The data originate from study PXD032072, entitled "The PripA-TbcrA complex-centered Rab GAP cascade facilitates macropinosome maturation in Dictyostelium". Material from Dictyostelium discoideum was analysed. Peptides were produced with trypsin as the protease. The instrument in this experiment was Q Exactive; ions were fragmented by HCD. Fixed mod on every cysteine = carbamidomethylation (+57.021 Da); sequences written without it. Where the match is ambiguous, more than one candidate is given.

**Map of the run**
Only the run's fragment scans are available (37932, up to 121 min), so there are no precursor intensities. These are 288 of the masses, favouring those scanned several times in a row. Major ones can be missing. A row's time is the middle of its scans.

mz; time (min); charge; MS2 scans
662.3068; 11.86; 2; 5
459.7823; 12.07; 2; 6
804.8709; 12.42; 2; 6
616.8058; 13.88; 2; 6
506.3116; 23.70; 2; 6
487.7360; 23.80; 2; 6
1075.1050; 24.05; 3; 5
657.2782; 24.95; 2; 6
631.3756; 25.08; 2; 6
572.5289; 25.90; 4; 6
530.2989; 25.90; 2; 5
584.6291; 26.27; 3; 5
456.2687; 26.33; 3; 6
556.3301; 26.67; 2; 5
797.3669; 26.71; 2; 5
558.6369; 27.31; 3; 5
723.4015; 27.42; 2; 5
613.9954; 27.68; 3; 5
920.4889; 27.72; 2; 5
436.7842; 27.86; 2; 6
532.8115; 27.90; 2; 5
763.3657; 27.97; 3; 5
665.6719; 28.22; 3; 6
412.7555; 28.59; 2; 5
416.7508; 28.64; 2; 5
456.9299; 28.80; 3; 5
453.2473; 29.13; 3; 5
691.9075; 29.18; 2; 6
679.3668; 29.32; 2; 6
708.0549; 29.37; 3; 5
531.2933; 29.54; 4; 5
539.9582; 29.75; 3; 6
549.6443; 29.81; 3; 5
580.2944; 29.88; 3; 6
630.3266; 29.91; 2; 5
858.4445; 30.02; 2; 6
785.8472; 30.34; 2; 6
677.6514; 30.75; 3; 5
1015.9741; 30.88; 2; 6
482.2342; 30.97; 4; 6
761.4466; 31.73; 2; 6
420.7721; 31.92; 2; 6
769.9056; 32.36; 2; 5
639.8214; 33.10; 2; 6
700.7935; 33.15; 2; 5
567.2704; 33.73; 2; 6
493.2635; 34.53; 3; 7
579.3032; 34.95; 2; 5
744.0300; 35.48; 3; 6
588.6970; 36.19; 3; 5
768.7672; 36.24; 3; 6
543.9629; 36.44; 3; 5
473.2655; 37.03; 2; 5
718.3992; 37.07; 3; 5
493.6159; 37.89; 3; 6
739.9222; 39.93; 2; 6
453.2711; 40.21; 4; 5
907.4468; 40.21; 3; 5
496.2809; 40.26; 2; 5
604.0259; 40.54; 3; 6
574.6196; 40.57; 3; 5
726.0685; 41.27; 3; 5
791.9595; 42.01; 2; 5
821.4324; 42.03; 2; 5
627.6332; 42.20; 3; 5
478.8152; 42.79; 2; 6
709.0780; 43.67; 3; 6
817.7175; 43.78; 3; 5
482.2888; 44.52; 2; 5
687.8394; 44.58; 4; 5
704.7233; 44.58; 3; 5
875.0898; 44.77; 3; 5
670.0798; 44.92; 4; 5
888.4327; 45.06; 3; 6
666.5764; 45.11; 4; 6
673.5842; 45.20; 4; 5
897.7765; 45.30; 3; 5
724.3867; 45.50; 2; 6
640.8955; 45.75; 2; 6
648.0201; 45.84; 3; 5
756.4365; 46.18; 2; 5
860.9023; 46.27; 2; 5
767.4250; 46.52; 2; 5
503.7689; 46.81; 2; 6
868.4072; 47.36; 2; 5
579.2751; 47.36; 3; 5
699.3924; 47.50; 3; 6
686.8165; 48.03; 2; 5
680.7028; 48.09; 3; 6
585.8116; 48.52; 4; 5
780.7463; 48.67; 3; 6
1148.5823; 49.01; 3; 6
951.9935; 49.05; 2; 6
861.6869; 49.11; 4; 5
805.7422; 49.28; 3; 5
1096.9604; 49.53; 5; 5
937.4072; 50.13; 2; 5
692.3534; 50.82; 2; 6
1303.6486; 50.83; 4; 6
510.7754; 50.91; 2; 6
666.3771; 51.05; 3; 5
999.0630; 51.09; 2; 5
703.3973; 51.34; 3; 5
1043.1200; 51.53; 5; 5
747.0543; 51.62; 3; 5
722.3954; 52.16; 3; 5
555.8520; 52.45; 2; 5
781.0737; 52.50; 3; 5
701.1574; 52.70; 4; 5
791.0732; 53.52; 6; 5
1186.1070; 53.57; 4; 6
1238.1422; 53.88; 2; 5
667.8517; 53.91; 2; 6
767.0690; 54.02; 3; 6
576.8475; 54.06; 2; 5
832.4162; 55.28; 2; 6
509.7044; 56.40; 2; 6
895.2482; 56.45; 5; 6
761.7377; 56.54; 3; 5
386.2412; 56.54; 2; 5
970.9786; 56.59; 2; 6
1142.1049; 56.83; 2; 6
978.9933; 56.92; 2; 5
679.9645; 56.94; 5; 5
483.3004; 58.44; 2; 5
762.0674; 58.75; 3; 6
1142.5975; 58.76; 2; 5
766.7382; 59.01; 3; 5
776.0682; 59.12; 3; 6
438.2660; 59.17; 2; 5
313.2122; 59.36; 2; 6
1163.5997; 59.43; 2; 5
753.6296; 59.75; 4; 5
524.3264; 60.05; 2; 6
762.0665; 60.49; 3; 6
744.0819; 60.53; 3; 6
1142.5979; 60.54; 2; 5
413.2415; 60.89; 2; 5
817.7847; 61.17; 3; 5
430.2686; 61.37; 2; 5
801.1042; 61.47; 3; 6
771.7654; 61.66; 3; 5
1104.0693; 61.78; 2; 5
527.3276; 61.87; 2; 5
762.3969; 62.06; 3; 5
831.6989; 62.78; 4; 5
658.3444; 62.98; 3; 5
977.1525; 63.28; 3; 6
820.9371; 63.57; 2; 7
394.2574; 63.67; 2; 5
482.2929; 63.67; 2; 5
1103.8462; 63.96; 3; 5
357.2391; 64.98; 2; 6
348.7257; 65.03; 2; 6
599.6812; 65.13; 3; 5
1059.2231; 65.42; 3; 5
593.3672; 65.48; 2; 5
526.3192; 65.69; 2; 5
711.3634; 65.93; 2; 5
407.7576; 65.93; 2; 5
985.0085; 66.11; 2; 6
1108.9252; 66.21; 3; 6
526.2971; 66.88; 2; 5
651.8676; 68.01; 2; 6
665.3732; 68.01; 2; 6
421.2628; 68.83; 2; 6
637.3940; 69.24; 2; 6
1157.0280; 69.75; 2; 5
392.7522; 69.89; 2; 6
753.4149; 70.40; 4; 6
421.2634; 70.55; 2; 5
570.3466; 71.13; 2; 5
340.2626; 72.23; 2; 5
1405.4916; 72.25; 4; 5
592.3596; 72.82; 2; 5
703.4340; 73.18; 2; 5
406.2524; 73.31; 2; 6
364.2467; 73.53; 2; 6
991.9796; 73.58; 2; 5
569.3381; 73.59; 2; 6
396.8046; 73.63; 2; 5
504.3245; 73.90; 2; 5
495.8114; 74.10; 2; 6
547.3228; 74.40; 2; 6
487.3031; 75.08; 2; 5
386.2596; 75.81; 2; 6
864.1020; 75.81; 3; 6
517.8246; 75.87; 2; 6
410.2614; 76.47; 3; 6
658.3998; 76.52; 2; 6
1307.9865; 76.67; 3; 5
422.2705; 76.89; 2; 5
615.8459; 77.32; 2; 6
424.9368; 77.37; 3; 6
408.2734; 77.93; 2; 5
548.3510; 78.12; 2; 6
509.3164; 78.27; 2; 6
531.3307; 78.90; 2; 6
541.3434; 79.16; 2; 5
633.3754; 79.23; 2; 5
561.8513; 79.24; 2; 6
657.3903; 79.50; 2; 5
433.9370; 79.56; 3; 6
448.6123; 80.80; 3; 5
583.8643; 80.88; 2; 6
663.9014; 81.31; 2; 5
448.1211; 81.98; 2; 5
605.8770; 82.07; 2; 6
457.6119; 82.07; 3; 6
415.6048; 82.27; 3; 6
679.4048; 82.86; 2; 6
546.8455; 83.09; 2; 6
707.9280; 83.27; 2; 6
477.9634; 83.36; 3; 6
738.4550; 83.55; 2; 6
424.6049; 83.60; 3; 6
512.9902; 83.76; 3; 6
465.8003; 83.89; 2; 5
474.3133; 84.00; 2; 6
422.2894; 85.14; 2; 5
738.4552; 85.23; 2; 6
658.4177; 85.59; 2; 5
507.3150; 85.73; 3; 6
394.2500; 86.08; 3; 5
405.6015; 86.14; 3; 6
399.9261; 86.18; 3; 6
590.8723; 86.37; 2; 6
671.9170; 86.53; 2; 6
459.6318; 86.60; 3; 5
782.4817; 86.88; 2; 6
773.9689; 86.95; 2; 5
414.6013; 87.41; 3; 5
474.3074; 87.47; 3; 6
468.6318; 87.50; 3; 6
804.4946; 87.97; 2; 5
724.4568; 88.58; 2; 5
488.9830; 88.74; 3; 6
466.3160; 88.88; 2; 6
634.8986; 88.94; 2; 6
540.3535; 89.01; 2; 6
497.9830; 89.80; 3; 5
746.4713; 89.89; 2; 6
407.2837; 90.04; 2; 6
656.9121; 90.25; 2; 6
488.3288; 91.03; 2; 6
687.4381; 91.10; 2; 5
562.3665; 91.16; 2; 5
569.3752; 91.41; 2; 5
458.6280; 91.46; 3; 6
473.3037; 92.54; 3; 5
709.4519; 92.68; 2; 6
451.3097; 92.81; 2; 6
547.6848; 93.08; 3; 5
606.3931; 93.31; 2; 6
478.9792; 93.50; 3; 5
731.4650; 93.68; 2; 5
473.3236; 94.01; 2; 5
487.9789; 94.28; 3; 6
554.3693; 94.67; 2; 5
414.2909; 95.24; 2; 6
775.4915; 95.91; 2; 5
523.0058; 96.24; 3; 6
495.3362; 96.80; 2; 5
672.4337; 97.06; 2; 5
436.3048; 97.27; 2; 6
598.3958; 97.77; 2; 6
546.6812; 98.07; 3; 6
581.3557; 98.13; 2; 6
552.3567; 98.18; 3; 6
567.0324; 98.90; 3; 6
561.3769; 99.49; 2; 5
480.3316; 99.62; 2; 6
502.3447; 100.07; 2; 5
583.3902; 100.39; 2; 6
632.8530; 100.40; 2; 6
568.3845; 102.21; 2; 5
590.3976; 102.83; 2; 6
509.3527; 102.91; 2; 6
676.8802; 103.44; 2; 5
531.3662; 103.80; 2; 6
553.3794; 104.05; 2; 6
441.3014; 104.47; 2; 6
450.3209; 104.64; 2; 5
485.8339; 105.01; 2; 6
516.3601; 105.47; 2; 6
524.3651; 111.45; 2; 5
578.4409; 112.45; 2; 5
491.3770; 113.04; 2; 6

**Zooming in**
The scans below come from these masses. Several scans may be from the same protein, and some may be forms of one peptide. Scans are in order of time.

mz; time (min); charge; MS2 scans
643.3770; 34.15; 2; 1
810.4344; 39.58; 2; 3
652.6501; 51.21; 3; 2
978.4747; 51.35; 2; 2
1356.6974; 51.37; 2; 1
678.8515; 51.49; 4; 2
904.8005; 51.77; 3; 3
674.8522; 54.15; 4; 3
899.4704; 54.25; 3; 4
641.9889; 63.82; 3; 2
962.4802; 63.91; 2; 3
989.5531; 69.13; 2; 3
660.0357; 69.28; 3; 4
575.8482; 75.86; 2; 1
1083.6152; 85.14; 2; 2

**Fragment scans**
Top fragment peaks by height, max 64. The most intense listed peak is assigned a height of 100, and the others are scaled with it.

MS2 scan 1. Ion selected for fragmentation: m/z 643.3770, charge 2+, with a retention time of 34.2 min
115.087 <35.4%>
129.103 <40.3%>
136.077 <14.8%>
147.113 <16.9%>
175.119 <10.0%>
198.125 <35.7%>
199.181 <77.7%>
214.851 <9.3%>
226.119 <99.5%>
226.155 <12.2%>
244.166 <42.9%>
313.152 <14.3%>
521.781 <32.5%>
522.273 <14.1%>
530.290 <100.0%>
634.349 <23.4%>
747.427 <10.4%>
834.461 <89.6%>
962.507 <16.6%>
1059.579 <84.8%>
Peak labels: 147.113 -> y1 +K, 244.166 -> y2 +P, 634.349 -> y6, 747.427 -> y7 +L, 834.461 -> y8 +S, 962.507 -> y9 +Q, 1059.579 -> y10 +P, 530.290 -> y10²⁺, 129.103 -> y1-H2O, 226.155 -> y2-H2O, 521.781 -> y10-NH3²⁺, 199.181 -> a2, 198.125 -> int. PQ-CO, 226.119 -> int. PQ, 313.152 -> int. PQS
Putative IDs:
#1 IIPQSLSTTTPK - 99%

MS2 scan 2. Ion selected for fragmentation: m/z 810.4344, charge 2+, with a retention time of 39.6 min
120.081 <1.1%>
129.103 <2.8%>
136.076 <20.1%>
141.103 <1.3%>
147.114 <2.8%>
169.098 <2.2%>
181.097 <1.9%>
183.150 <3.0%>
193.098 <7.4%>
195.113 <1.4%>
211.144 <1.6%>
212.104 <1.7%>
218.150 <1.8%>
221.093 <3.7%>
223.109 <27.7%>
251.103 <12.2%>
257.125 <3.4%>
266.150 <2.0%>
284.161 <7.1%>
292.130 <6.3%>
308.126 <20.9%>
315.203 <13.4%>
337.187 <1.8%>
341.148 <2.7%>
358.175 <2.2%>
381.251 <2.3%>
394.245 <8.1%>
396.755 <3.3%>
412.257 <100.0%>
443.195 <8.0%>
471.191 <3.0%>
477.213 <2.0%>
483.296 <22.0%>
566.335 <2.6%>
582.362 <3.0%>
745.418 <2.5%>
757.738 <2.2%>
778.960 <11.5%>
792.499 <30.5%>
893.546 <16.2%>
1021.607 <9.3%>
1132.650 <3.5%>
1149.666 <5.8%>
Peak labels: 147.114 -> y1 +K, 218.150 -> y2 +A, 315.203 -> y3 +P, 412.257 -> y4 +P, 483.296 -> y5 +A, 582.362 -> y6 +V, 792.499 -> y8 +PI, 396.755 -> y8²⁺, 893.546 -> y9 +T, 1021.607 -> y10 +Q, 1149.666 -> y11 +Q, 251.103 -> b2 +SY, 308.126 -> b3 +G, 471.191 -> b4 +Y, 129.103 -> y1-H2O, 394.245 -> y4-H2O, 1132.650 -> y11-NH3, 566.335 -> y11-H2O²⁺, 223.109 -> a2, 443.195 -> a4, 141.103 -> int. AP-CO, 169.098 -> int. AP, 183.150 -> int. PI-CO, 193.098 -> int. YG-CO, 195.113 -> int. PP, 211.144 -> int. PI, 221.093 -> int. YG, 257.125 -> int. QQ, 266.150 -> int. APP, 292.130 -> int. YQ, 337.187 -> int. APPA, 358.175 -> int. QQT, 381.251 -> int. PIVA, 477.213 -> int. GYQQ, 136.076 -> Y immonium
Putative IDs:
#1 SYGYQQTPIVAPPAK - 99%

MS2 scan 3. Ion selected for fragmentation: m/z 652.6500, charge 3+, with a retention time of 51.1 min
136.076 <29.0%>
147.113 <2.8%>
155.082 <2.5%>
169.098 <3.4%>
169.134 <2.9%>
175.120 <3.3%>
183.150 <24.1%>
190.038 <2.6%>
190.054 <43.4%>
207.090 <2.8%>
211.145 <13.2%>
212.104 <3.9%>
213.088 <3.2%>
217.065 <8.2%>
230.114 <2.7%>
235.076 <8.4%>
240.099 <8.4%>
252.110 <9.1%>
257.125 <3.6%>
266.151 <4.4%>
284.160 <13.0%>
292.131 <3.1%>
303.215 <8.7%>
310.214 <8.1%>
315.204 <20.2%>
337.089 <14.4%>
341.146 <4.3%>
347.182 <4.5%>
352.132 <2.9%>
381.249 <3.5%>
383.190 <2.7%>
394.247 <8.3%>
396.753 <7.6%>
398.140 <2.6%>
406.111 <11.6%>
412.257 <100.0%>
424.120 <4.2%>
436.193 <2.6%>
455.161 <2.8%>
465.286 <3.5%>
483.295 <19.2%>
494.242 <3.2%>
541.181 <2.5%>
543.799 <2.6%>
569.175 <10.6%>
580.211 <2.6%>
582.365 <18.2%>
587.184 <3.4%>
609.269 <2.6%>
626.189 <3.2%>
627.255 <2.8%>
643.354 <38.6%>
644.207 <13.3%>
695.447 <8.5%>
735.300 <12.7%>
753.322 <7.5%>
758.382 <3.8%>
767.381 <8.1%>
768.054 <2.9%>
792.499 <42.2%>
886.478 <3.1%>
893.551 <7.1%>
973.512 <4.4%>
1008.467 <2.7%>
Relative to scan 2, this peptide measures about 336.07 Da heavier. The peaks in common include that scan's y1, y3, y4, y5, y6, y8, y8²⁺ and y9. Moved by the same mass: scan 2's b2 to 587.184 (b4 here), b3 to 644.207 (b5 here).
Peak labels: 147.113 -> y1 +K, 315.204 -> y3 +PA, 412.257 -> y4 +P, 483.295 -> y5 +A, 582.365 -> y6 +V, 695.447 -> y7 +I, 792.499 -> y8 +P, 396.753 -> y8²⁺, 893.551 -> y9 +T, 190.054 -> b1 +[+42.0106]-M[+15.9949], 337.089 -> b2 +M[+15.9949], 424.120 -> b3 +S, 587.184 -> b4 +Y, 644.207 -> b5 +G, 394.247 -> y4-H2O, 406.111 -> b3-H2O, 569.175 -> b4-H2O, 580.211 -> b5-CH4SO, 169.098 -> int. AP, 183.150 -> int. PI-CO, 211.145 -> int. PI, 212.104 -> int. QT-H2O, 217.065 -> int. M[+15.9949]S-H2O, 230.114 -> int. QT, 235.076 -> int. M[+15.9949]S, 257.125 -> int. QQ, 266.151 -> int. APP, 292.131 -> int. YQ, 310.214 -> int. PIV, 381.249 -> int. PIVA, 398.140 -> int. M[+15.9949]SY, 455.161 -> int. M[+15.9949]SYG, 136.076 -> Y immonium
Putative IDs:
#1 [+42.0106]-M[+15.9949]M[+15.9949]SYGYQQTPIVAPPAK - 99%

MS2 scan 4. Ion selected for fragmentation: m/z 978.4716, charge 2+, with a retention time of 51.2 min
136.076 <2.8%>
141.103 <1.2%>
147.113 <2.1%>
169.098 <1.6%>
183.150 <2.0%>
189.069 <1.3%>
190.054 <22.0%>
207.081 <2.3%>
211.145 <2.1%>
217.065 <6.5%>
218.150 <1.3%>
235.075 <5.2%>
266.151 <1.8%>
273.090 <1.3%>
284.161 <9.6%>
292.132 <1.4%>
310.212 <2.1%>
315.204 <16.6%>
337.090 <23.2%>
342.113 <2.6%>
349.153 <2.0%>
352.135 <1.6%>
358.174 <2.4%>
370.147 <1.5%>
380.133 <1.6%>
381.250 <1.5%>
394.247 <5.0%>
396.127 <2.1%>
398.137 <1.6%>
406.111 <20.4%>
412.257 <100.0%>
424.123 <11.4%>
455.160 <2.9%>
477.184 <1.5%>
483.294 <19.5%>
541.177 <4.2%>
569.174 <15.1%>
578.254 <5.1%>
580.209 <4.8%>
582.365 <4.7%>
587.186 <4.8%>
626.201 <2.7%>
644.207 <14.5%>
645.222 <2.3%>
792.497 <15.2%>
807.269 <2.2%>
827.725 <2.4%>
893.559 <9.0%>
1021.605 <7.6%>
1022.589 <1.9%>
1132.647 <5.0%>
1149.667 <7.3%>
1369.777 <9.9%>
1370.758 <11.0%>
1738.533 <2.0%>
The same neutral mass as scan 3, in a different charge state and at about the same time. Recurring here: scan 3's b4, b5, y1, y3, y4, y5, y6 and y8.
Peak labels: 147.113 -> y1 +K, 218.150 -> y2 +A, 315.204 -> y3 +P, 412.257 -> y4 +P, 483.294 -> y5 +A, 582.365 -> y6 +V, 792.497 -> y8 +PI, 1021.605 -> y10 +QT, 1149.667 -> y11 +Q, 190.054 -> b1 +[+42.0106]-M[+15.9949], 337.090 -> b2 +M[+15.9949], 424.123 -> b3 +S, 587.186 -> b4 +Y, 644.207 -> b5 +G, 807.269 -> b6 +Y, 394.247 -> y4-H2O, 1132.647 -> y11-NH3, 273.090 -> b2-CH4SO, 406.111 -> b3-H2O, 569.174 -> b4-H2O, 580.209 -> b5-CH4SO, 626.201 -> b5-H2O, 396.127 -> a3, 141.103 -> int. AP-CO, 169.098 -> int. AP, 183.150 -> int. PI-CO, 207.081 -> int. M[+15.9949]S-CO, 211.145 -> int. PI, 217.065 -> int. M[+15.9949]S-H2O, 235.075 -> int. M[+15.9949]S, 266.151 -> int. APP, 292.132 -> int. YQ, 310.212 -> int. PIV, 349.153 -> int. GYQ, 358.174 -> int. QQT, 381.250 -> int. PIVA, 398.137 -> int. M[+15.9949]SY, 455.160 -> int. M[+15.9949]SYG, 136.076 -> Y immonium
Putative IDs:
#1 [+42.0106]-M[+15.9949]M[+15.9949]SYGYQQTPIVAPPAK - 99%

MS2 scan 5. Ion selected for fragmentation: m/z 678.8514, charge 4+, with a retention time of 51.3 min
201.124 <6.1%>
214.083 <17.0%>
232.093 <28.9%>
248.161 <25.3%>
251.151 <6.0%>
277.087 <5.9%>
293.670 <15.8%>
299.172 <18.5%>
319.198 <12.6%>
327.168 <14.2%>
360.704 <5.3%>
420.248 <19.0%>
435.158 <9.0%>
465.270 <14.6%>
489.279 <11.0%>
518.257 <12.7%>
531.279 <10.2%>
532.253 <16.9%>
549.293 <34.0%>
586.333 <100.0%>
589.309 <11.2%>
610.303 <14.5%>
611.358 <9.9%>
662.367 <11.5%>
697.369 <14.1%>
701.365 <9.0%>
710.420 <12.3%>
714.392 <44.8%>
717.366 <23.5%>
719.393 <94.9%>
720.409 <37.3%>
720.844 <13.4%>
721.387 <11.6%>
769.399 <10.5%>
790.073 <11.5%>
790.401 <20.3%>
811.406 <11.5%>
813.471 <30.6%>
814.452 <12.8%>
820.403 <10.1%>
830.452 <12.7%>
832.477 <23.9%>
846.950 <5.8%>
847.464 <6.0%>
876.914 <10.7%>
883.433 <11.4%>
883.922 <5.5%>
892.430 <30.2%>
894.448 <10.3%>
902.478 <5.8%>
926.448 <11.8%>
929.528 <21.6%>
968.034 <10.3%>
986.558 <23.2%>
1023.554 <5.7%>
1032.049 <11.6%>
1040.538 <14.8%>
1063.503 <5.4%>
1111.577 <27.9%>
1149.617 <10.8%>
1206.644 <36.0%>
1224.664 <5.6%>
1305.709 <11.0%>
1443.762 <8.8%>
Peak labels: 248.161 -> y2 +TK, 319.198 -> y3 +A, 420.248 -> y4 +T, 549.293 -> y5 +E, 662.367 -> y6 +I, 719.393 -> y7 +G, 832.477 -> y8 +L, 929.528 -> y9 +P, 465.270 -> y9²⁺, 986.558 -> y10 +G, 1149.617 -> y11 +Y, 1206.644 -> y12 +G, 1305.709 -> y13 +V, 846.950 -> y16²⁺ +HLH, 1032.049 -> y19²⁺ +ELQ, 790.073 -> y22³⁺ +SAM[+15.9949], 232.093 -> b3 +SGS, 892.430 -> b17²⁺, 531.279 -> y5-H2O, 532.253 -> y5-NH3, 902.478 -> y17-NH3²⁺, 1023.554 -> y19-NH3²⁺, 214.083 -> b3-H2O, 327.168 -> b4-H2O, 883.433 -> b17-H2O²⁺, 883.922 -> b17-NH3²⁺, 201.124 -> int. SI, 251.151 -> int. HL, 277.087 -> int. M[+15.9949]E, 435.158 -> int. SAM[+15.9949]E, 790.401 -> y22³⁺ iso1
Putative IDs:
#1 SGSISAM[+15.9949]ELQHLHVGYGPLGIETATK - 99%

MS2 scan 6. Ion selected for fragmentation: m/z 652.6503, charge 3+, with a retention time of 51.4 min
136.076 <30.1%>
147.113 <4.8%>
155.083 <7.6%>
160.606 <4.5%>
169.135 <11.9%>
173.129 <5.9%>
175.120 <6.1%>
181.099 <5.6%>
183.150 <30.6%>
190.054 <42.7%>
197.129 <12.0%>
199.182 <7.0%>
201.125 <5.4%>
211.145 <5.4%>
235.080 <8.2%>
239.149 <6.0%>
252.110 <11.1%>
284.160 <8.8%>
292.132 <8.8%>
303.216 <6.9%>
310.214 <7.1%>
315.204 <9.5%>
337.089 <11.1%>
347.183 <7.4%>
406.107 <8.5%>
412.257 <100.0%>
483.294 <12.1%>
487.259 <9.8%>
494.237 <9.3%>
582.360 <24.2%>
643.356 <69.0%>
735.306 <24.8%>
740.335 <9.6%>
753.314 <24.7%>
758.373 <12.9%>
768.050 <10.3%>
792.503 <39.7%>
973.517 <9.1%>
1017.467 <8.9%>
Same neutral mass as scan 4, in a different charge state and at about the same time. Shared peaks include that scan's b1, b2, y1, y3, y4, y5, y6 and y8.
Peak labels: 147.113 -> y1 +K, 315.204 -> y3 +PA, 412.257 -> y4 +P, 483.294 -> y5 +A, 582.360 -> y6 +V, 792.503 -> y8 +PI, 190.054 -> b1 +[+42.0106]-M[+15.9949], 337.089 -> b2 +M[+15.9949], 201.125 -> y2-NH3, 406.107 -> b3-H2O, 183.150 -> int. PI-CO, 211.145 -> int. PI, 292.132 -> int. YQ, 310.214 -> int. PIV, 136.076 -> Y immonium
Putative IDs:
#1 [+42.0106]-M[+15.9949]M[+15.9949]SYGYQQTPIVAPPAK - 99%

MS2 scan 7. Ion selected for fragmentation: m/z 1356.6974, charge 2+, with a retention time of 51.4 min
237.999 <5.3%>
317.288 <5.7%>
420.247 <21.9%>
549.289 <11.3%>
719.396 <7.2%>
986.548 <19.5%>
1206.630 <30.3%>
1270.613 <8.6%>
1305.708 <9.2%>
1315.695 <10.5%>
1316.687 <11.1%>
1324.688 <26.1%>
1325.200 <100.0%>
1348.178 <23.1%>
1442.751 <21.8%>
Same neutral mass as scan 5, in a different charge state and at about the same time. Shared peaks include scan 5's y4, y5, y7, y10, y12 and y13.
Peak labels: 420.247 -> y4, 549.289 -> y5 +E, 719.396 -> y7 +GI, 986.548 -> y10 +GPL, 1206.630 -> y12 +GY, 1305.708 -> y13 +V, 1270.613 -> b12, 1442.751 -> b14-CH4SO, 1324.688 -> parent-CH4SO²⁺, 1348.178 -> parent-NH3²⁺
Putative IDs:
#1 SGSISAM[+15.9949]ELQHLHVGYGPLGIETATK - 90%

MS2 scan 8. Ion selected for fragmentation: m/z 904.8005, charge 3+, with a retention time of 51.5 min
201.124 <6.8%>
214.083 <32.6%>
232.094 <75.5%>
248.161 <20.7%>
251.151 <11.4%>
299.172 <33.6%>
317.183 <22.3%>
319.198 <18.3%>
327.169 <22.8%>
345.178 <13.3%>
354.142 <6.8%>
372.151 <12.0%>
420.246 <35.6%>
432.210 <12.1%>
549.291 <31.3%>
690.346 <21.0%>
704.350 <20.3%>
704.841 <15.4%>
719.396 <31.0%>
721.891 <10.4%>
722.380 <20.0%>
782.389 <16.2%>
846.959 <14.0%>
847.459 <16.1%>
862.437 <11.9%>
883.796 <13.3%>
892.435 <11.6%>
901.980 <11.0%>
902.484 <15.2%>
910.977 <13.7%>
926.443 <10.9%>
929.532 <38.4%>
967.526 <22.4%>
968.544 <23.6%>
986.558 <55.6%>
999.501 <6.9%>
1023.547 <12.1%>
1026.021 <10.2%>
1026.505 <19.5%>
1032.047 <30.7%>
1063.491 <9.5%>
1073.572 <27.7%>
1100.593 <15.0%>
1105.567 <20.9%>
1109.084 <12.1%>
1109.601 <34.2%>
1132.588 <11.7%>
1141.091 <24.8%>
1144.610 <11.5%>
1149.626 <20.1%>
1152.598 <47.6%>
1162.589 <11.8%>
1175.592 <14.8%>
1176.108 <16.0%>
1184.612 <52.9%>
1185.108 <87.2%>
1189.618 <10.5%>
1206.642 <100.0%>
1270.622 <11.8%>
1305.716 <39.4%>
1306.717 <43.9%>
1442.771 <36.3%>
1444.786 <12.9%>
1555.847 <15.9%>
The same neutral mass as scan 7, in a different charge state and at about the same time. Recurring here: that scan's b12, y4, y5, y7, y10, y12 and y13.
Peak labels: 248.161 -> y2 +TK, 319.198 -> y3 +A, 420.246 -> y4 +T, 549.291 -> y5 +E, 719.396 -> y7 +GI, 929.532 -> y9 +PL, 986.558 -> y10 +G, 1149.626 -> y11 +Y, 1206.642 -> y12 +G, 1305.716 -> y13 +V, 1442.771 -> y14 +H, 721.891 -> y14²⁺, 1555.847 -> y15 +L, 846.959 -> y16²⁺ +H, 910.977 -> y17²⁺ +Q, 967.526 -> y18²⁺ +L, 1032.047 -> y19²⁺ +E, 1105.567 -> y20²⁺ +M[+15.9949], 1141.091 -> y21²⁺ +A, 1184.612 -> y22²⁺ +S, 232.094 -> b3 +SGS, 345.178 -> b4 +I, 432.210 -> b5 +S, 1270.622 -> b12, 704.350 -> b13²⁺ +H, 782.389 -> b15²⁺ +VG, 892.435 -> b17²⁺ +YG, 1026.021 -> b20²⁺ +PLG, 968.544 -> y10-H2O, 1132.588 -> y11-NH3, 1189.618 -> y12-NH3, 901.980 -> y17-H2O²⁺, 902.484 -> y17-NH3²⁺, 1023.547 -> y19-NH3²⁺, 1073.572 -> y20-CH4SO²⁺, 1109.084 -> y21-CH4SO²⁺, 1175.592 -> y22-H2O²⁺, 1176.108 -> y22-NH3²⁺, 214.083 -> b3-H2O, 327.169 -> b4-H2O, 317.183 -> a4, 201.124 -> int. SI, 251.151 -> int. HL, 847.459 -> y16²⁺ iso1, 1185.108 -> y22²⁺ iso1, 1306.717 -> y13 iso1
Putative IDs:
#1 SGSISAM[+15.9949]ELQHLHVGYGPLGIETATK - 99%

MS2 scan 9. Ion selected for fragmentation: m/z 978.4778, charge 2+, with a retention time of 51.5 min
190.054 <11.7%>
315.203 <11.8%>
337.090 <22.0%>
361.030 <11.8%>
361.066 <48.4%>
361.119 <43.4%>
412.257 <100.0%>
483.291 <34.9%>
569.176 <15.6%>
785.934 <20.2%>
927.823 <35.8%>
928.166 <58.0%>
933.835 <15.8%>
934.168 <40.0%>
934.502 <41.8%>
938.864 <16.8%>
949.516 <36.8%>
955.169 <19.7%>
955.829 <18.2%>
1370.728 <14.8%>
The same neutral mass as scan 6, in a different charge state and at about the same time. The peaks in common include scan 6's b1, b2, y3, y4 and y5.
Peak labels: 315.203 -> y3 +PAK, 412.257 -> y4 +P, 483.291 -> y5 +A, 190.054 -> b1 +[+42.0106]-M[+15.9949], 337.090 -> b2 +M[+15.9949], 569.176 -> b4-H2O
Putative IDs:
#1 [+42.0106]-M[+15.9949]M[+15.9949]SYGYQQTPIVAPPAK - 90%

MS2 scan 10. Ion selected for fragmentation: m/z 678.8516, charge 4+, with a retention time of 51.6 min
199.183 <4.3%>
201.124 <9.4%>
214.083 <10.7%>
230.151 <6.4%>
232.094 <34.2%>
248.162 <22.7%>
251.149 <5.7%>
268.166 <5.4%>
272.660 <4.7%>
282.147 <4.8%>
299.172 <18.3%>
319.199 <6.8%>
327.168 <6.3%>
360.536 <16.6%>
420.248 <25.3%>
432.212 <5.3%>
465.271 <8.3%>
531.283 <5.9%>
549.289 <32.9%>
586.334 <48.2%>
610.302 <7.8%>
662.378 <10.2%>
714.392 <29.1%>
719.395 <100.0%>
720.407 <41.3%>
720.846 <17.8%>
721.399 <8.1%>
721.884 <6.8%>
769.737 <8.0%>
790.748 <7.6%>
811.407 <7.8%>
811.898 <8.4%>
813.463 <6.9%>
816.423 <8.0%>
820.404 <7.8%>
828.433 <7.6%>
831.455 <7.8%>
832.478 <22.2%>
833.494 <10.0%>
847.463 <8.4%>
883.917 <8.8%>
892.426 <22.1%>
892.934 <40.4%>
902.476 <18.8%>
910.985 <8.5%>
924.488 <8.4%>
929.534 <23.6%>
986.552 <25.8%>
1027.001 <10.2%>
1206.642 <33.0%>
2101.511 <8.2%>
Same precursor as scan 5 and at about the same time. Recurring here: that scan's y5, y6, y7, y8, y9, y9²⁺, y10 and y12.
Peak labels: 248.162 -> y2 +TK, 319.199 -> y3 +A, 420.248 -> y4 +T, 549.289 -> y5 +E, 662.378 -> y6 +I, 719.395 -> y7 +G, 832.478 -> y8 +L, 929.534 -> y9 +P, 465.271 -> y9²⁺, 986.552 -> y10 +G, 1206.642 -> y12 +GY, 721.884 -> y14²⁺ +HV, 910.985 -> y17²⁺ +QHL, 232.094 -> b3 +SGS, 432.212 -> b5 +IS, 230.151 -> y2-H2O, 531.283 -> y5-H2O, 902.476 -> y17-NH3²⁺, 214.083 -> b3-H2O, 327.168 -> b4-H2O, 883.917 -> b17-NH3²⁺, 201.124 -> int. SI, 251.149 -> int. HL, 268.166 -> int. GPL
Putative IDs:
#1 SGSISAM[+15.9949]ELQHLHVGYGPLGIETATK - 98%

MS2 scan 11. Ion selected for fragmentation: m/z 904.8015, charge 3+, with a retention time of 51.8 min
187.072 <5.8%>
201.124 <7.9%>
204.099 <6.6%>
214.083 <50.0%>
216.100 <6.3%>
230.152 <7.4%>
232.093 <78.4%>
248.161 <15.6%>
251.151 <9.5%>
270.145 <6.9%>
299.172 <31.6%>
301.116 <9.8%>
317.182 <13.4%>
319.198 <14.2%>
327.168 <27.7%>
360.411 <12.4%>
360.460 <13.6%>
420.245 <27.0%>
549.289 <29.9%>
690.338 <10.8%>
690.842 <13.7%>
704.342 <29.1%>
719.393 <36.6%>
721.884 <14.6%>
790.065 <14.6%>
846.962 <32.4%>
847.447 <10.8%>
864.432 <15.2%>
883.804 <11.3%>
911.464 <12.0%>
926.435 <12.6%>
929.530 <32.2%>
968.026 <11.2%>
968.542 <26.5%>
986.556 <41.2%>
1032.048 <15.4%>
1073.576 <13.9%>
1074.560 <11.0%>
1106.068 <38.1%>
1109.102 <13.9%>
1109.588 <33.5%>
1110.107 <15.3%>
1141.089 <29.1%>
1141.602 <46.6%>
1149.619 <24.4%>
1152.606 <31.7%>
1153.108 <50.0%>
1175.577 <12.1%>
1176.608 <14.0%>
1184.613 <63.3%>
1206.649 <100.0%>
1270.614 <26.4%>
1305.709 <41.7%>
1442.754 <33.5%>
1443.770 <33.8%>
The same neutral mass as scan 7, at another charge and at about the same time. Recurring here: that scan's b12, y4, y5, y7, y10, y12 and y13.
Peak labels: 248.161 -> y2 +TK, 319.198 -> y3 +A, 420.245 -> y4 +T, 549.289 -> y5 +E, 719.393 -> y7 +GI, 929.530 -> y9 +PL, 986.556 -> y10 +G, 1149.619 -> y11 +Y, 1206.649 -> y12 +G, 1305.709 -> y13 +V, 1442.754 -> y14 +H, 721.884 -> y14²⁺, 846.962 -> y16²⁺ +HL, 1032.048 -> y19²⁺ +ELQ, 1141.089 -> y21²⁺ +AM[+15.9949], 1184.613 -> y22²⁺ +S, 232.093 -> b3 +SGS, 1270.614 -> b12, 704.342 -> b13²⁺ +H, 230.152 -> y2-H2O, 968.542 -> y10-H2O, 1152.606 -> y22-CH4SO²⁺, 214.083 -> b3-H2O, 327.168 -> b4-H2O, 204.099 -> a3, 201.124 -> int. SI, 251.151 -> int. HL, 1153.108 -> y22-CH4SO²⁺ iso1, 1443.770 -> y14 iso1
Putative IDs:
#1 SGSISAM[+15.9949]ELQHLHVGYGPLGIETATK - 99%

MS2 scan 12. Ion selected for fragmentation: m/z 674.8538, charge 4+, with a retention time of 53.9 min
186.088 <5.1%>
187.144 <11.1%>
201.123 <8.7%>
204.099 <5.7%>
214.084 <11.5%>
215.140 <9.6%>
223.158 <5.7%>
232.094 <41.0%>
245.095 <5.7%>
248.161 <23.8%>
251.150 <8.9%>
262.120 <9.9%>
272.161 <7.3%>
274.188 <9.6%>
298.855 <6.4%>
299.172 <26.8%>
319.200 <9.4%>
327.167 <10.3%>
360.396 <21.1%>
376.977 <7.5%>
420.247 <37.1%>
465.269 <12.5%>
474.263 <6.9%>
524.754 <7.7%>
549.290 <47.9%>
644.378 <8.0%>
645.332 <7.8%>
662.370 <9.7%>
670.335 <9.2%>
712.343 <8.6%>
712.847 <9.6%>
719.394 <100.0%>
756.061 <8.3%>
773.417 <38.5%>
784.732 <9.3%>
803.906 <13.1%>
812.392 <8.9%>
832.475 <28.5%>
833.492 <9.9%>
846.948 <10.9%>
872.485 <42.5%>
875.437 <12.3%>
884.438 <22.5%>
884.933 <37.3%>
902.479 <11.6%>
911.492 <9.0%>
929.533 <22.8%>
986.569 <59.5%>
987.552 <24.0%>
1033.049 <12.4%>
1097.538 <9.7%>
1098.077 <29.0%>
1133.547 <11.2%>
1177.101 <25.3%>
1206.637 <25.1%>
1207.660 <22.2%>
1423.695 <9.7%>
Relative to scan 5, the neutral mass is about 15.99 Da lighter. Shared peaks include scan 5's y6, y7, y8, y9, y9²⁺, y10, y12 and y16²⁺. Moved by the same mass, divided by the ion's charge: scan 5's b17²⁺ to 884.438, y22³⁺ to 784.732.
Peak labels: 248.161 -> y2 +TK, 319.200 -> y3 +A, 420.247 -> y4 +T, 549.290 -> y5 +E, 662.370 -> y6 +I, 719.394 -> y7 +G, 832.475 -> y8 +L, 929.533 -> y9 +P, 465.269 -> y9²⁺, 986.569 -> y10 +G, 1206.637 -> y12 +GY, 846.948 -> y16²⁺, 784.732 -> y22³⁺, 232.094 -> b3 +SGS, 884.438 -> b17²⁺, 902.479 -> y17-NH3²⁺, 214.084 -> b3-H2O, 327.167 -> b4-H2O, 875.437 -> b17-H2O²⁺, 204.099 -> a3, 670.335 -> parent-H2O⁴⁺, 201.123 -> int. SI, 251.150 -> int. HL, 272.161 -> int. ISA, 884.933 -> b17²⁺ iso1
Putative IDs:
#1 SGSISAMELQHLHVGYGPLGIETATK - 99%

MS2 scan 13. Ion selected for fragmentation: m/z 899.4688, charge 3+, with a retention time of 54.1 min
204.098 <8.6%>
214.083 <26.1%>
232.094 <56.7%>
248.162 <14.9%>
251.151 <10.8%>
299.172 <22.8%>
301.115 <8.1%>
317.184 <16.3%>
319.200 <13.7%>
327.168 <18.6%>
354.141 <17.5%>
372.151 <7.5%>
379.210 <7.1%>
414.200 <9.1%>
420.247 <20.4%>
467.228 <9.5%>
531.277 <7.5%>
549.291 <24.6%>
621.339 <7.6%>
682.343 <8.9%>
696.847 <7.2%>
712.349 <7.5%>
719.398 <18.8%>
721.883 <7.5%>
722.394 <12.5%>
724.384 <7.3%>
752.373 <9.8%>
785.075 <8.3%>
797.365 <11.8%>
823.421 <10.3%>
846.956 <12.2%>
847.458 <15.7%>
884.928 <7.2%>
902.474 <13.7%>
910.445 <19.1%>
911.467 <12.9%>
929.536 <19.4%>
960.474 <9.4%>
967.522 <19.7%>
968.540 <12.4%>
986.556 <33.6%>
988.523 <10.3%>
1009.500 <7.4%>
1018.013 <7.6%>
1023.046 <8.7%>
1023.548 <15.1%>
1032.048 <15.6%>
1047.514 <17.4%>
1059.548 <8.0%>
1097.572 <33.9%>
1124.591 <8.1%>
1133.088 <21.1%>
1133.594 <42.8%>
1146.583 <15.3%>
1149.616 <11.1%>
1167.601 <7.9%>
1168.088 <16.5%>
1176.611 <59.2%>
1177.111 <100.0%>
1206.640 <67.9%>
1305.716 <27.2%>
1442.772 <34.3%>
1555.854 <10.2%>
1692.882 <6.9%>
Same neutral mass as scan 12, in a different charge state and at about the same time. The peaks in common include that scan's y3, y4, y5, y7, y9, y10, y12 and y16²⁺.
Peak labels: 248.162 -> y2 +TK, 319.200 -> y3 +A, 420.247 -> y4 +T, 549.291 -> y5 +E, 719.398 -> y7 +GI, 929.536 -> y9 +PL, 986.556 -> y10 +G, 1149.616 -> y11 +Y, 1206.640 -> y12 +G, 1305.716 -> y13 +V, 1442.772 -> y14 +H, 721.883 -> y14²⁺, 1555.854 -> y15 +L, 846.956 -> y16²⁺ +H, 967.522 -> y18²⁺ +LQ, 1032.048 -> y19²⁺ +E, 1097.572 -> y20²⁺ +M, 1133.088 -> y21²⁺ +A, 1176.611 -> y22²⁺ +S, 232.094 -> b3 +SGS, 1018.013 -> b20²⁺, 531.277 -> y5-H2O, 968.540 -> y10-H2O, 902.474 -> y17-NH3²⁺, 1023.046 -> y19-H2O²⁺, 1023.548 -> y19-NH3²⁺, 1124.591 -> y21-NH3²⁺, 1167.601 -> y22-H2O²⁺, 1168.088 -> y22-NH3²⁺, 214.083 -> b3-H2O, 327.168 -> b4-H2O, 414.200 -> b5-H2O, 1009.500 -> b20-NH3²⁺, 204.098 -> a3, 251.151 -> int. HL, 379.210 -> int. LQH, 847.458 -> y16²⁺ iso1, 1133.594 -> y21²⁺ iso1, 1177.111 -> y22²⁺ iso1
Putative IDs:
#1 SGSISAMELQHLHVGYGPLGIETATK - 99%

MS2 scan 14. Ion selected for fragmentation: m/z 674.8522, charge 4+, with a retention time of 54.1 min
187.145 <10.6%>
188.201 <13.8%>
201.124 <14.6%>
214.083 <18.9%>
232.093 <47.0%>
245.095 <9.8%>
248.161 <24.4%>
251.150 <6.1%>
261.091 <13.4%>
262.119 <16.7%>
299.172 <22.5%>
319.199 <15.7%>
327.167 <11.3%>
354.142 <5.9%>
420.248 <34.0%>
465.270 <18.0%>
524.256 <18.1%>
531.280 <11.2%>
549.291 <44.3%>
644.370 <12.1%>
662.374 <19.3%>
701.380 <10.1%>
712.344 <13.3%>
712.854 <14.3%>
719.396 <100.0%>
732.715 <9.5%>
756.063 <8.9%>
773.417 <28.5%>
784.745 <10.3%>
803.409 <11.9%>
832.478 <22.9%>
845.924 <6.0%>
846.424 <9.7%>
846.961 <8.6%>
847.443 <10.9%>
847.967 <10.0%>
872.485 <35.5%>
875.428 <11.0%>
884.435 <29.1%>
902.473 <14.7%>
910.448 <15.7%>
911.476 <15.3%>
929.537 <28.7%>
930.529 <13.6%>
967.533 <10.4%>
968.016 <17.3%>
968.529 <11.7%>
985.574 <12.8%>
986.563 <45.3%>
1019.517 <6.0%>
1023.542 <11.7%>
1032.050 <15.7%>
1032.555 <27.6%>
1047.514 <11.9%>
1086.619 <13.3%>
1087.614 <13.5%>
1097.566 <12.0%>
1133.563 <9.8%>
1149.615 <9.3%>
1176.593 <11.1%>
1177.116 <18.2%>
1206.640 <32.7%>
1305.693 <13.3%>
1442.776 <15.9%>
The same neutral mass as scan 13, at another charge and at about the same time. The peaks in common include that scan's y12, y13, y14, y16²⁺, y18²⁺, y19²⁺, y20²⁺ and y22²⁺.
Peak labels: 248.161 -> y2 +TK, 319.199 -> y3 +A, 420.248 -> y4 +T, 549.291 -> y5 +E, 662.374 -> y6 +I, 719.396 -> y7 +G, 832.478 -> y8 +L, 929.537 -> y9 +P, 465.270 -> y9²⁺, 986.563 -> y10 +G, 1149.615 -> y11 +Y, 1206.640 -> y12 +G, 1305.693 -> y13 +V, 1442.776 -> y14 +H, 846.961 -> y16²⁺ +HL, 967.533 -> y18²⁺ +LQ, 1032.050 -> y19²⁺ +E, 1097.566 -> y20²⁺ +M, 1176.593 -> y22²⁺ +SA, 784.745 -> y22³⁺, 232.093 -> b3 +SGS, 884.435 -> b17²⁺, 531.280 -> y5-H2O, 644.370 -> y6-H2O, 701.380 -> y7-H2O, 968.529 -> y10-H2O, 902.473 -> y17-NH3²⁺, 1023.542 -> y19-NH3²⁺, 214.083 -> b3-H2O, 327.167 -> b4-H2O, 875.428 -> b17-H2O²⁺, 201.124 -> int. SI, 251.150 -> int. HL, 261.091 -> int. ME, 1032.555 -> y19²⁺ iso1
Putative IDs:
#1 SGSISAMELQHLHVGYGPLGIETATK - 99%

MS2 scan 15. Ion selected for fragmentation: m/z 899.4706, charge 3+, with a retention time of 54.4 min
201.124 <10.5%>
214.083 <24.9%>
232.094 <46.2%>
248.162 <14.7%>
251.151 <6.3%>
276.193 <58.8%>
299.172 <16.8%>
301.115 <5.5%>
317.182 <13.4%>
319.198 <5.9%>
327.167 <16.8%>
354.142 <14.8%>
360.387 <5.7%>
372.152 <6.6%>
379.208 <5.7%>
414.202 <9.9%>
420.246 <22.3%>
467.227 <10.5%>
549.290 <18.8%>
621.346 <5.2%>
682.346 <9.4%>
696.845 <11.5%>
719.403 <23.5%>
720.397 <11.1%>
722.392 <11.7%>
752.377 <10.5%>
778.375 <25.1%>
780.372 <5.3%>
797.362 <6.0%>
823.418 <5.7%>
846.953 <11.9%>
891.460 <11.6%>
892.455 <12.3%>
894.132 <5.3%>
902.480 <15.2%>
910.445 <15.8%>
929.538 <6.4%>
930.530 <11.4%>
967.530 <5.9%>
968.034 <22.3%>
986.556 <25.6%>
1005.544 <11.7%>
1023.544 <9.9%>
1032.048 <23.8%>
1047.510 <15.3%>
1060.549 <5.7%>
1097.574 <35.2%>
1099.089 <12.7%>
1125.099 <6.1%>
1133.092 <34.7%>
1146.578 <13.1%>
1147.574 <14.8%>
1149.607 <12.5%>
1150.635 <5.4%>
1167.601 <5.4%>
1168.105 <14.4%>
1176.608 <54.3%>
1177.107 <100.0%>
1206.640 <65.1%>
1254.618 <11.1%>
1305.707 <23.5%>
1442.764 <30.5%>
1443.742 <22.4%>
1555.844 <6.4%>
Same neutral mass as scan 12, at another charge. The peaks in common include that scan's y3, y4, y5, y7, y9, y10, y12 and y16²⁺.
Peak labels: 248.162 -> y2 +TK, 319.198 -> y3 +A, 420.246 -> y4 +T, 549.290 -> y5 +E, 719.403 -> y7 +GI, 929.538 -> y9 +PL, 986.556 -> y10 +G, 1149.607 -> y11 +Y, 1206.640 -> y12 +G, 1305.707 -> y13 +V, 1442.764 -> y14 +H, 1555.844 -> y15 +L, 846.953 -> y16²⁺ +H, 967.530 -> y18²⁺ +LQ, 1032.048 -> y19²⁺ +E, 1097.574 -> y20²⁺ +M, 1133.092 -> y21²⁺ +A, 1176.608 -> y22²⁺ +S, 232.094 -> b3 +SGS, 1254.618 -> b12, 902.480 -> y17-NH3²⁺, 1023.544 -> y19-NH3²⁺, 1167.601 -> y22-H2O²⁺, 1168.105 -> y22-NH3²⁺, 214.083 -> b3-H2O, 327.167 -> b4-H2O, 414.202 -> b5-H2O, 201.124 -> int. SI, 251.151 -> int. HL, 379.208 -> int. LQH, 1177.107 -> y22²⁺ iso1
Putative IDs:
#1 SGSISAMELQHLHVGYGPLGIETATK - 99%

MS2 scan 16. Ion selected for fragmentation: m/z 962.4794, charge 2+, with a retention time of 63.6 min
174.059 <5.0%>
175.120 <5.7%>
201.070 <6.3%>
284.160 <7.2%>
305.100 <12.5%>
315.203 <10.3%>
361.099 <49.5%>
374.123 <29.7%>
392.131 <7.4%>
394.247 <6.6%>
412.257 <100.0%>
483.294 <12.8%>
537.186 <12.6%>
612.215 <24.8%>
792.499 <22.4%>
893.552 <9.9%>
Relative to scan 3, the neutral mass is about 31.98 Da lighter. Recurring here: that scan's y3, y4, y5, y8 and y9. Moved by the same mass: scan 3's b2 to 305.100, b3 to 392.131, b5 to 612.215.
Peak labels: 315.203 -> y3 +PAK, 412.257 -> y4 +P, 483.294 -> y5 +A, 792.499 -> y8 +PIV, 893.552 -> y9 +T, 174.059 -> b1 +[+42.0106]-M, 305.100 -> b2 +M, 392.131 -> b3 +S, 612.215 -> b5 +YG, 394.247 -> y4-H2O, 374.123 -> b3-H2O, 537.186 -> b4-H2O
Putative IDs:
#1 [+42.0106]-MMSYGYQQTPIVAPPAK - 99%

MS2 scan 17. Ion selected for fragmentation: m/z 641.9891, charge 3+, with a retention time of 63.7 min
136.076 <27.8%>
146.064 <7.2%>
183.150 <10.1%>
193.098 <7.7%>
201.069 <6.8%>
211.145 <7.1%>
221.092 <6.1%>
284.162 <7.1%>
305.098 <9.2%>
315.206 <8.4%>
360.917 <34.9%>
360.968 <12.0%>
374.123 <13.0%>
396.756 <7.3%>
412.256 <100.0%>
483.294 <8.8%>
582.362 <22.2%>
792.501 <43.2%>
Same neutral mass as scan 16, at another charge and at about the same time. The peaks in common include that scan's b2, y3, y4, y5 and y8.
Peak labels: 315.206 -> y3 +PAK, 412.256 -> y4 +P, 483.294 -> y5 +A, 582.362 -> y6 +V, 792.501 -> y8 +PI, 396.756 -> y8²⁺, 305.098 -> b2 +[+42.0106]-MM, 374.123 -> b3-H2O, 146.064 -> a1, 183.150 -> int. PI-CO, 193.098 -> int. YG-CO, 211.145 -> int. PI, 221.092 -> int. YG, 136.076 -> Y immonium
Putative IDs:
#1 [+42.0106]-MMSYGYQQTPIVAPPAK - 90%

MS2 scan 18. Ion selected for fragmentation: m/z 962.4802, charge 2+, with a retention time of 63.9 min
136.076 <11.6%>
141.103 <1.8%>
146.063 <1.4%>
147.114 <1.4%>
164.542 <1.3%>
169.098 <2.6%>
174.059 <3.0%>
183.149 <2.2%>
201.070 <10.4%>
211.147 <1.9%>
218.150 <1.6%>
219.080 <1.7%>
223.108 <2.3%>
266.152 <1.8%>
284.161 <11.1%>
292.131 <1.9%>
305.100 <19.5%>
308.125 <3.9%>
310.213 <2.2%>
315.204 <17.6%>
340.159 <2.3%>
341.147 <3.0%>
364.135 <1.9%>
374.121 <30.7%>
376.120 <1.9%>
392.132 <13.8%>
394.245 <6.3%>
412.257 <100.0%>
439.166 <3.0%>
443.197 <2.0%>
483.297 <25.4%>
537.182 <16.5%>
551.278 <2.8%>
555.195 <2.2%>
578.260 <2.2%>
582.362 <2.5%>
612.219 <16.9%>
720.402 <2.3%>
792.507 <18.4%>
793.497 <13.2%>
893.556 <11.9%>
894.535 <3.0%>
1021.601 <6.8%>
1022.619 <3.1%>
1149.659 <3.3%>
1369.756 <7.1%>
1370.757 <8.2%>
The same neutral mass as scan 17, at another charge and at about the same time. Shared peaks include scan 17's b2, y3, y4, y5, y6 and y8.
Peak labels: 147.114 -> y1 +K, 218.150 -> y2 +A, 315.204 -> y3 +P, 412.257 -> y4 +P, 483.297 -> y5 +A, 582.362 -> y6 +V, 792.507 -> y8 +PI, 893.556 -> y9 +T, 1021.601 -> y10 +Q, 1149.659 -> y11 +Q, 1369.756 -> y13 +GY, 174.059 -> b1 +[+42.0106]-M, 305.100 -> b2 +M, 392.132 -> b3 +S, 555.195 -> b4 +Y, 612.219 -> b5 +G, 394.245 -> y4-H2O, 374.121 -> b3-H2O, 537.182 -> b4-H2O, 146.063 -> a1, 364.135 -> a3, 141.103 -> int. AP-CO, 169.098 -> int. AP, 183.149 -> int. PI-CO, 201.070 -> int. MS-H2O, 211.147 -> int. PI, 219.080 -> int. MS, 266.152 -> int. APP, 292.131 -> int. YQ, 308.125 -> int. SYG, 310.213 -> int. PIV, 439.166 -> int. MSYG, 136.076 -> Y immonium, 1370.757 -> y13 iso1
Putative IDs:
#1 [+42.0106]-MMSYGYQQTPIVAPPAK - 99%

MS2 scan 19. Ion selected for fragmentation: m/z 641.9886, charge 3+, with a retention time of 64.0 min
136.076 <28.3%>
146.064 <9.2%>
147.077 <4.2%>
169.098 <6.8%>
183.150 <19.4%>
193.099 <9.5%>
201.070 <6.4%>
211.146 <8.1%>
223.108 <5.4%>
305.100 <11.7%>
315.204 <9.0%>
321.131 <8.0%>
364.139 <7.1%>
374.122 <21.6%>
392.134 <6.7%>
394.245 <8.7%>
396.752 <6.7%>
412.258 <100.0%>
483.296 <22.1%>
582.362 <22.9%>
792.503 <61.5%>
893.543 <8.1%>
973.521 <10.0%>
Same neutral mass as scan 16, in a different charge state and at about the same time. Shared peaks include scan 16's b2, b3, y3, y4, y5, y8 and y9.
Peak labels: 315.204 -> y3 +PAK, 412.258 -> y4 +P, 483.296 -> y5 +A, 582.362 -> y6 +V, 792.503 -> y8 +PI, 396.752 -> y8²⁺, 893.543 -> y9 +T, 305.100 -> b2 +[+42.0106]-MM, 392.134 -> b3 +S, 394.245 -> y4-H2O, 374.122 -> b3-H2O, 146.064 -> a1, 364.139 -> a3, 169.098 -> int. AP, 183.150 -> int. PI-CO, 211.146 -> int. PI, 136.076 -> Y immonium
Putative IDs:
#1 [+42.0106]-MMSYGYQQTPIVAPPAK - 99%

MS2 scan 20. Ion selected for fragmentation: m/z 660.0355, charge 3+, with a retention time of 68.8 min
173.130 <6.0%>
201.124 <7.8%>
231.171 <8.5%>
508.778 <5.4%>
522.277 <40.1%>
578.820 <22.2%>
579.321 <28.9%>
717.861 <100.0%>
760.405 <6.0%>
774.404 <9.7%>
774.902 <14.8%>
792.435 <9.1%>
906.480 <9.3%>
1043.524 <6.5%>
Peak labels: 231.171 -> y2 +LV, 579.321 -> b6, 792.435 -> b8 +NV, 906.480 -> b9 +N, 1043.524 -> b10 +H, 522.277 -> b10²⁺, 578.820 -> b11²⁺ +I, 717.861 -> b13²⁺ +YD, 774.404 -> b14²⁺ +I, 173.130 -> int. IS-CO, 201.124 -> int. IS, 774.902 -> b14²⁺ iso1
Putative IDs:
#1 TGVAHLNVNHIYDIISLV - 90%

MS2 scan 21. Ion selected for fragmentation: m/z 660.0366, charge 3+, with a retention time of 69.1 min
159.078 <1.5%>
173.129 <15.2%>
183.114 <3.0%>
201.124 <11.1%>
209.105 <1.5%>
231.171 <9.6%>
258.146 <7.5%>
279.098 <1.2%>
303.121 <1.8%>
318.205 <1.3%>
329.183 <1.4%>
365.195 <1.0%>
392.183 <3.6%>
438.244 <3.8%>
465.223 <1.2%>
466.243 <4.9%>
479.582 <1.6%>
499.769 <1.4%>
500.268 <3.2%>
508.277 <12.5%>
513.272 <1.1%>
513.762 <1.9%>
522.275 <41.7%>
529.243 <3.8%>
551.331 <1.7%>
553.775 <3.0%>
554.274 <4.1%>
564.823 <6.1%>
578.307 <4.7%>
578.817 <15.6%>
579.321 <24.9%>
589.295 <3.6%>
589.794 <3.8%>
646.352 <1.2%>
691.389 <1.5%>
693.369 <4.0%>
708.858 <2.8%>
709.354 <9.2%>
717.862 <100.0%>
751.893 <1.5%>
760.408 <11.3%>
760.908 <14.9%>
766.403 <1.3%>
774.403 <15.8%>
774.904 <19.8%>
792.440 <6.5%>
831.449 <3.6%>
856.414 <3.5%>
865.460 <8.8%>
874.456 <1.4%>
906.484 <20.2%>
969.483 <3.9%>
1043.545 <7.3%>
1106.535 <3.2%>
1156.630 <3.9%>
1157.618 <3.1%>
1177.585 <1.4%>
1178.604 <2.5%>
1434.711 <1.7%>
Same precursor as scan 20 and at about the same time. The peaks in common include scan 20's b8, b9, b10, b10²⁺, b11²⁺, b13²⁺, b14²⁺ and y2.
Peak labels: 231.171 -> y2 +LV, 318.205 -> y3 +S, 159.078 -> b2 +TG, 258.146 -> b3 +V, 329.183 -> b4 +A, 466.243 -> b5 +H, 579.321 -> b6 +L, 693.369 -> b7 +N, 792.440 -> b8 +V, 906.484 -> b9 +N, 1043.545 -> b10 +H, 522.275 -> b10²⁺, 1156.630 -> b11 +I, 578.817 -> b11²⁺, 1434.711 -> b13 +YD, 717.862 -> b13²⁺, 774.403 -> b14²⁺ +I, 874.456 -> b16²⁺ +IS, 691.389 -> y12-H2O²⁺, 513.272 -> b10-H2O²⁺, 513.762 -> b10-NH3²⁺, 708.858 -> b13-H2O²⁺, 709.354 -> b13-NH3²⁺, 865.460 -> b16-H2O²⁺, 438.244 -> a5, 551.331 -> a6, 173.129 -> int. IS-CO, 183.114 -> int. IS-H2O, 201.124 -> int. IS, 209.105 -> int. AH, 279.098 -> int. YD, 365.195 -> int. HLN, 392.183 -> int. IYD, 465.223 -> int. NVNH, 529.243 -> int. HIYD, 774.904 -> b14²⁺ iso1
Putative IDs:
#1 TGVAHLNVNHIYDIISLV - 99%

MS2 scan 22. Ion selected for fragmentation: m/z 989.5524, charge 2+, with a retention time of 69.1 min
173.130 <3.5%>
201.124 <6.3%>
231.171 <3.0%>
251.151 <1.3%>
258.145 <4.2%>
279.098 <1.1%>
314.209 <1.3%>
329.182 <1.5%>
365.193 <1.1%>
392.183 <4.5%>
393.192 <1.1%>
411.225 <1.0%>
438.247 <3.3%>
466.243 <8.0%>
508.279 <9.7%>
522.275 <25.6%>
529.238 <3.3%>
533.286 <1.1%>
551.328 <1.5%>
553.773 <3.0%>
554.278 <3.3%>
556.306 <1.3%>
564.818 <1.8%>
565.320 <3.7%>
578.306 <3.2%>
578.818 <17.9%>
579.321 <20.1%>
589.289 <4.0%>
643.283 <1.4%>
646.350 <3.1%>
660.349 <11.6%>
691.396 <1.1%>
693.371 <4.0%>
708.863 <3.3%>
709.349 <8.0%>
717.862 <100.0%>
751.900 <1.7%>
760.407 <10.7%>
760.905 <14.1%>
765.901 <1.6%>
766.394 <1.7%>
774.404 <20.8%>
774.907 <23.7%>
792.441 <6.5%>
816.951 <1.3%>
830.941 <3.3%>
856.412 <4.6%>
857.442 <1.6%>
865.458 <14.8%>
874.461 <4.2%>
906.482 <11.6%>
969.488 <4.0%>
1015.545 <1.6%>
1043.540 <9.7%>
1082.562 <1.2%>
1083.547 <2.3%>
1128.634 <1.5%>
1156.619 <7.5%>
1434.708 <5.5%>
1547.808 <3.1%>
The same neutral mass as scan 21, at another charge and at about the same time. The peaks in common include scan 21's b10²⁺, b11, b11²⁺, b13, b13²⁺, b14²⁺, b16²⁺ and y2.
Peak labels: 231.171 -> y2 +LV, 258.145 -> b3 +TGV, 329.182 -> b4 +A, 466.243 -> b5 +H, 579.321 -> b6 +L, 693.371 -> b7 +N, 792.441 -> b8 +V, 906.482 -> b9 +N, 1043.540 -> b10 +H, 522.275 -> b10²⁺, 1156.619 -> b11 +I, 578.818 -> b11²⁺, 660.349 -> b12²⁺ +Y, 1434.708 -> b13 +D, 717.862 -> b13²⁺, 1547.808 -> b14 +I, 774.404 -> b14²⁺, 830.941 -> b15²⁺ +I, 874.461 -> b16²⁺ +S, 816.951 -> y14-NH3²⁺, 708.863 -> b13-H2O²⁺, 709.349 -> b13-NH3²⁺, 865.458 -> b16-H2O²⁺, 438.247 -> a5, 551.328 -> a6, 1015.545 -> a10, 1128.634 -> a11, 173.130 -> int. IS-CO, 201.124 -> int. IS, 251.151 -> int. HL, 279.098 -> int. YD, 314.209 -> int. IIS, 365.193 -> int. HLN, 392.183 -> int. IYD, 529.238 -> int. HIYD, 774.907 -> b14²⁺ iso1
Putative IDs:
#1 TGVAHLNVNHIYDIISLV - 99%

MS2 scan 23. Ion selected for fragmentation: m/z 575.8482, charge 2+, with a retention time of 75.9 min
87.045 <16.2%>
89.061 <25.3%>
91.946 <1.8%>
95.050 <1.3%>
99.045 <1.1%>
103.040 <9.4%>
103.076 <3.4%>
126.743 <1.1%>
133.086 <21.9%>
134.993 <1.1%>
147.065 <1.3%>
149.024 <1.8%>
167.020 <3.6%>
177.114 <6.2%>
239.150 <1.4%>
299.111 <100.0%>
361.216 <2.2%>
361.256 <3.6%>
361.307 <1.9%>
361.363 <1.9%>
Peak labels: -
Putative IDs: no reliable match

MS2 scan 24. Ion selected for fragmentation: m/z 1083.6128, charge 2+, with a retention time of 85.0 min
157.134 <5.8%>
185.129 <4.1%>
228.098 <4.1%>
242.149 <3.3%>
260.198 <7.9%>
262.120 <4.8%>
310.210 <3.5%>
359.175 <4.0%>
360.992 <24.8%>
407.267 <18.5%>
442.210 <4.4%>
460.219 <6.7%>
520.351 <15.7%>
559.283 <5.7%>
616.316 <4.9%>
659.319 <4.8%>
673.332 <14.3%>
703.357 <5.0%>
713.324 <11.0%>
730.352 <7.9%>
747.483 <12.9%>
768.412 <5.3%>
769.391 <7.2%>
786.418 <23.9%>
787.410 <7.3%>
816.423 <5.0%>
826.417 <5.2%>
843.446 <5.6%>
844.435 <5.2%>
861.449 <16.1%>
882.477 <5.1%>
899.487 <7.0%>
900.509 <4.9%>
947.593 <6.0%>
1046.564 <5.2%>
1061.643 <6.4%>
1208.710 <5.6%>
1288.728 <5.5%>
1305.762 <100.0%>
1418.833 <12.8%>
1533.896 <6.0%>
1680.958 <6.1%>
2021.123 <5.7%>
Peak labels: 260.198 -> y2 +LK, 407.267 -> y3 +F, 520.351 -> y4 +L, 747.483 -> y6 +NL, 947.593 -> y8 +TV, 1061.643 -> y9 +N, 1208.710 -> y10 +F, 1305.762 -> y11 +P, 185.129 -> b2 +AL, 242.149 -> b3 +G, 861.449 -> b9, 1288.728 -> y11-NH3, 616.316 -> b7-H2O, 730.352 -> b8-H2O, 843.446 -> b9-H2O, 157.134 -> a2, 262.120 -> int. FN, 359.175 -> int. PFN, 460.219 -> int. PFNT, 673.332 -> int. PFNTVN
Putative IDs:
#1 ALGTSGFNLPFNTVNLLFLK - 99%

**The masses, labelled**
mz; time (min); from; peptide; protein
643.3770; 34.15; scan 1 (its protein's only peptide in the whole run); IIPQSLSTTTPK; Transmembrane protein (Q55FL0) (rests on one peptide)
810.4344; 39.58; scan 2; SYGYQQTPIVAPPAK; pefA
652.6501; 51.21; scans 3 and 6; [+42.0106]-M[+15.9949]M[+15.9949]SYGYQQTPIVAPPAK; pefA
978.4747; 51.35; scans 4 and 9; [+42.0106]-M[+15.9949]M[+15.9949]SYGYQQTPIVAPPAK; pefA
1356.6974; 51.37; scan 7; SGSISAM[+15.9949]ELQHLHVGYGPLGIETATK; pefA
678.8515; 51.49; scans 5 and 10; SGSISAM[+15.9949]ELQHLHVGYGPLGIETATK; pefA
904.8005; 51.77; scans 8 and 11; SGSISAM[+15.9949]ELQHLHVGYGPLGIETATK; pefA
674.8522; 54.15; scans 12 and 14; SGSISAMELQHLHVGYGPLGIETATK; pefA
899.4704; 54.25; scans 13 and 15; SGSISAMELQHLHVGYGPLGIETATK; pefA
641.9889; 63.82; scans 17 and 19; [+42.0106]-MMSYGYQQTPIVAPPAK; pefA
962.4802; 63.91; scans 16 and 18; [+42.0106]-MMSYGYQQTPIVAPPAK; pefA
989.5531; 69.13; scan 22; TGVAHLNVNHIYDIISLV; pefA
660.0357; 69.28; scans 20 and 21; TGVAHLNVNHIYDIISLV; pefA
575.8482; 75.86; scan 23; unknown; -
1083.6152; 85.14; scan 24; ALGTSGFNLPFNTVNLLFLK; pefA

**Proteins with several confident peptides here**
- Scans 2, 3, 4, 5, 6, 7, 8, 9, 10, 11, 12, 13, 14, 15, 16, 17, 18, 19, 20, 21, 22 and 24: 5 peptides of Penta-EF hand domain-containing protein 1 (pefA, Q95YL5). These scans cover residues 1-17, 50-75, 126-145 and 180-197 of its 197 residues.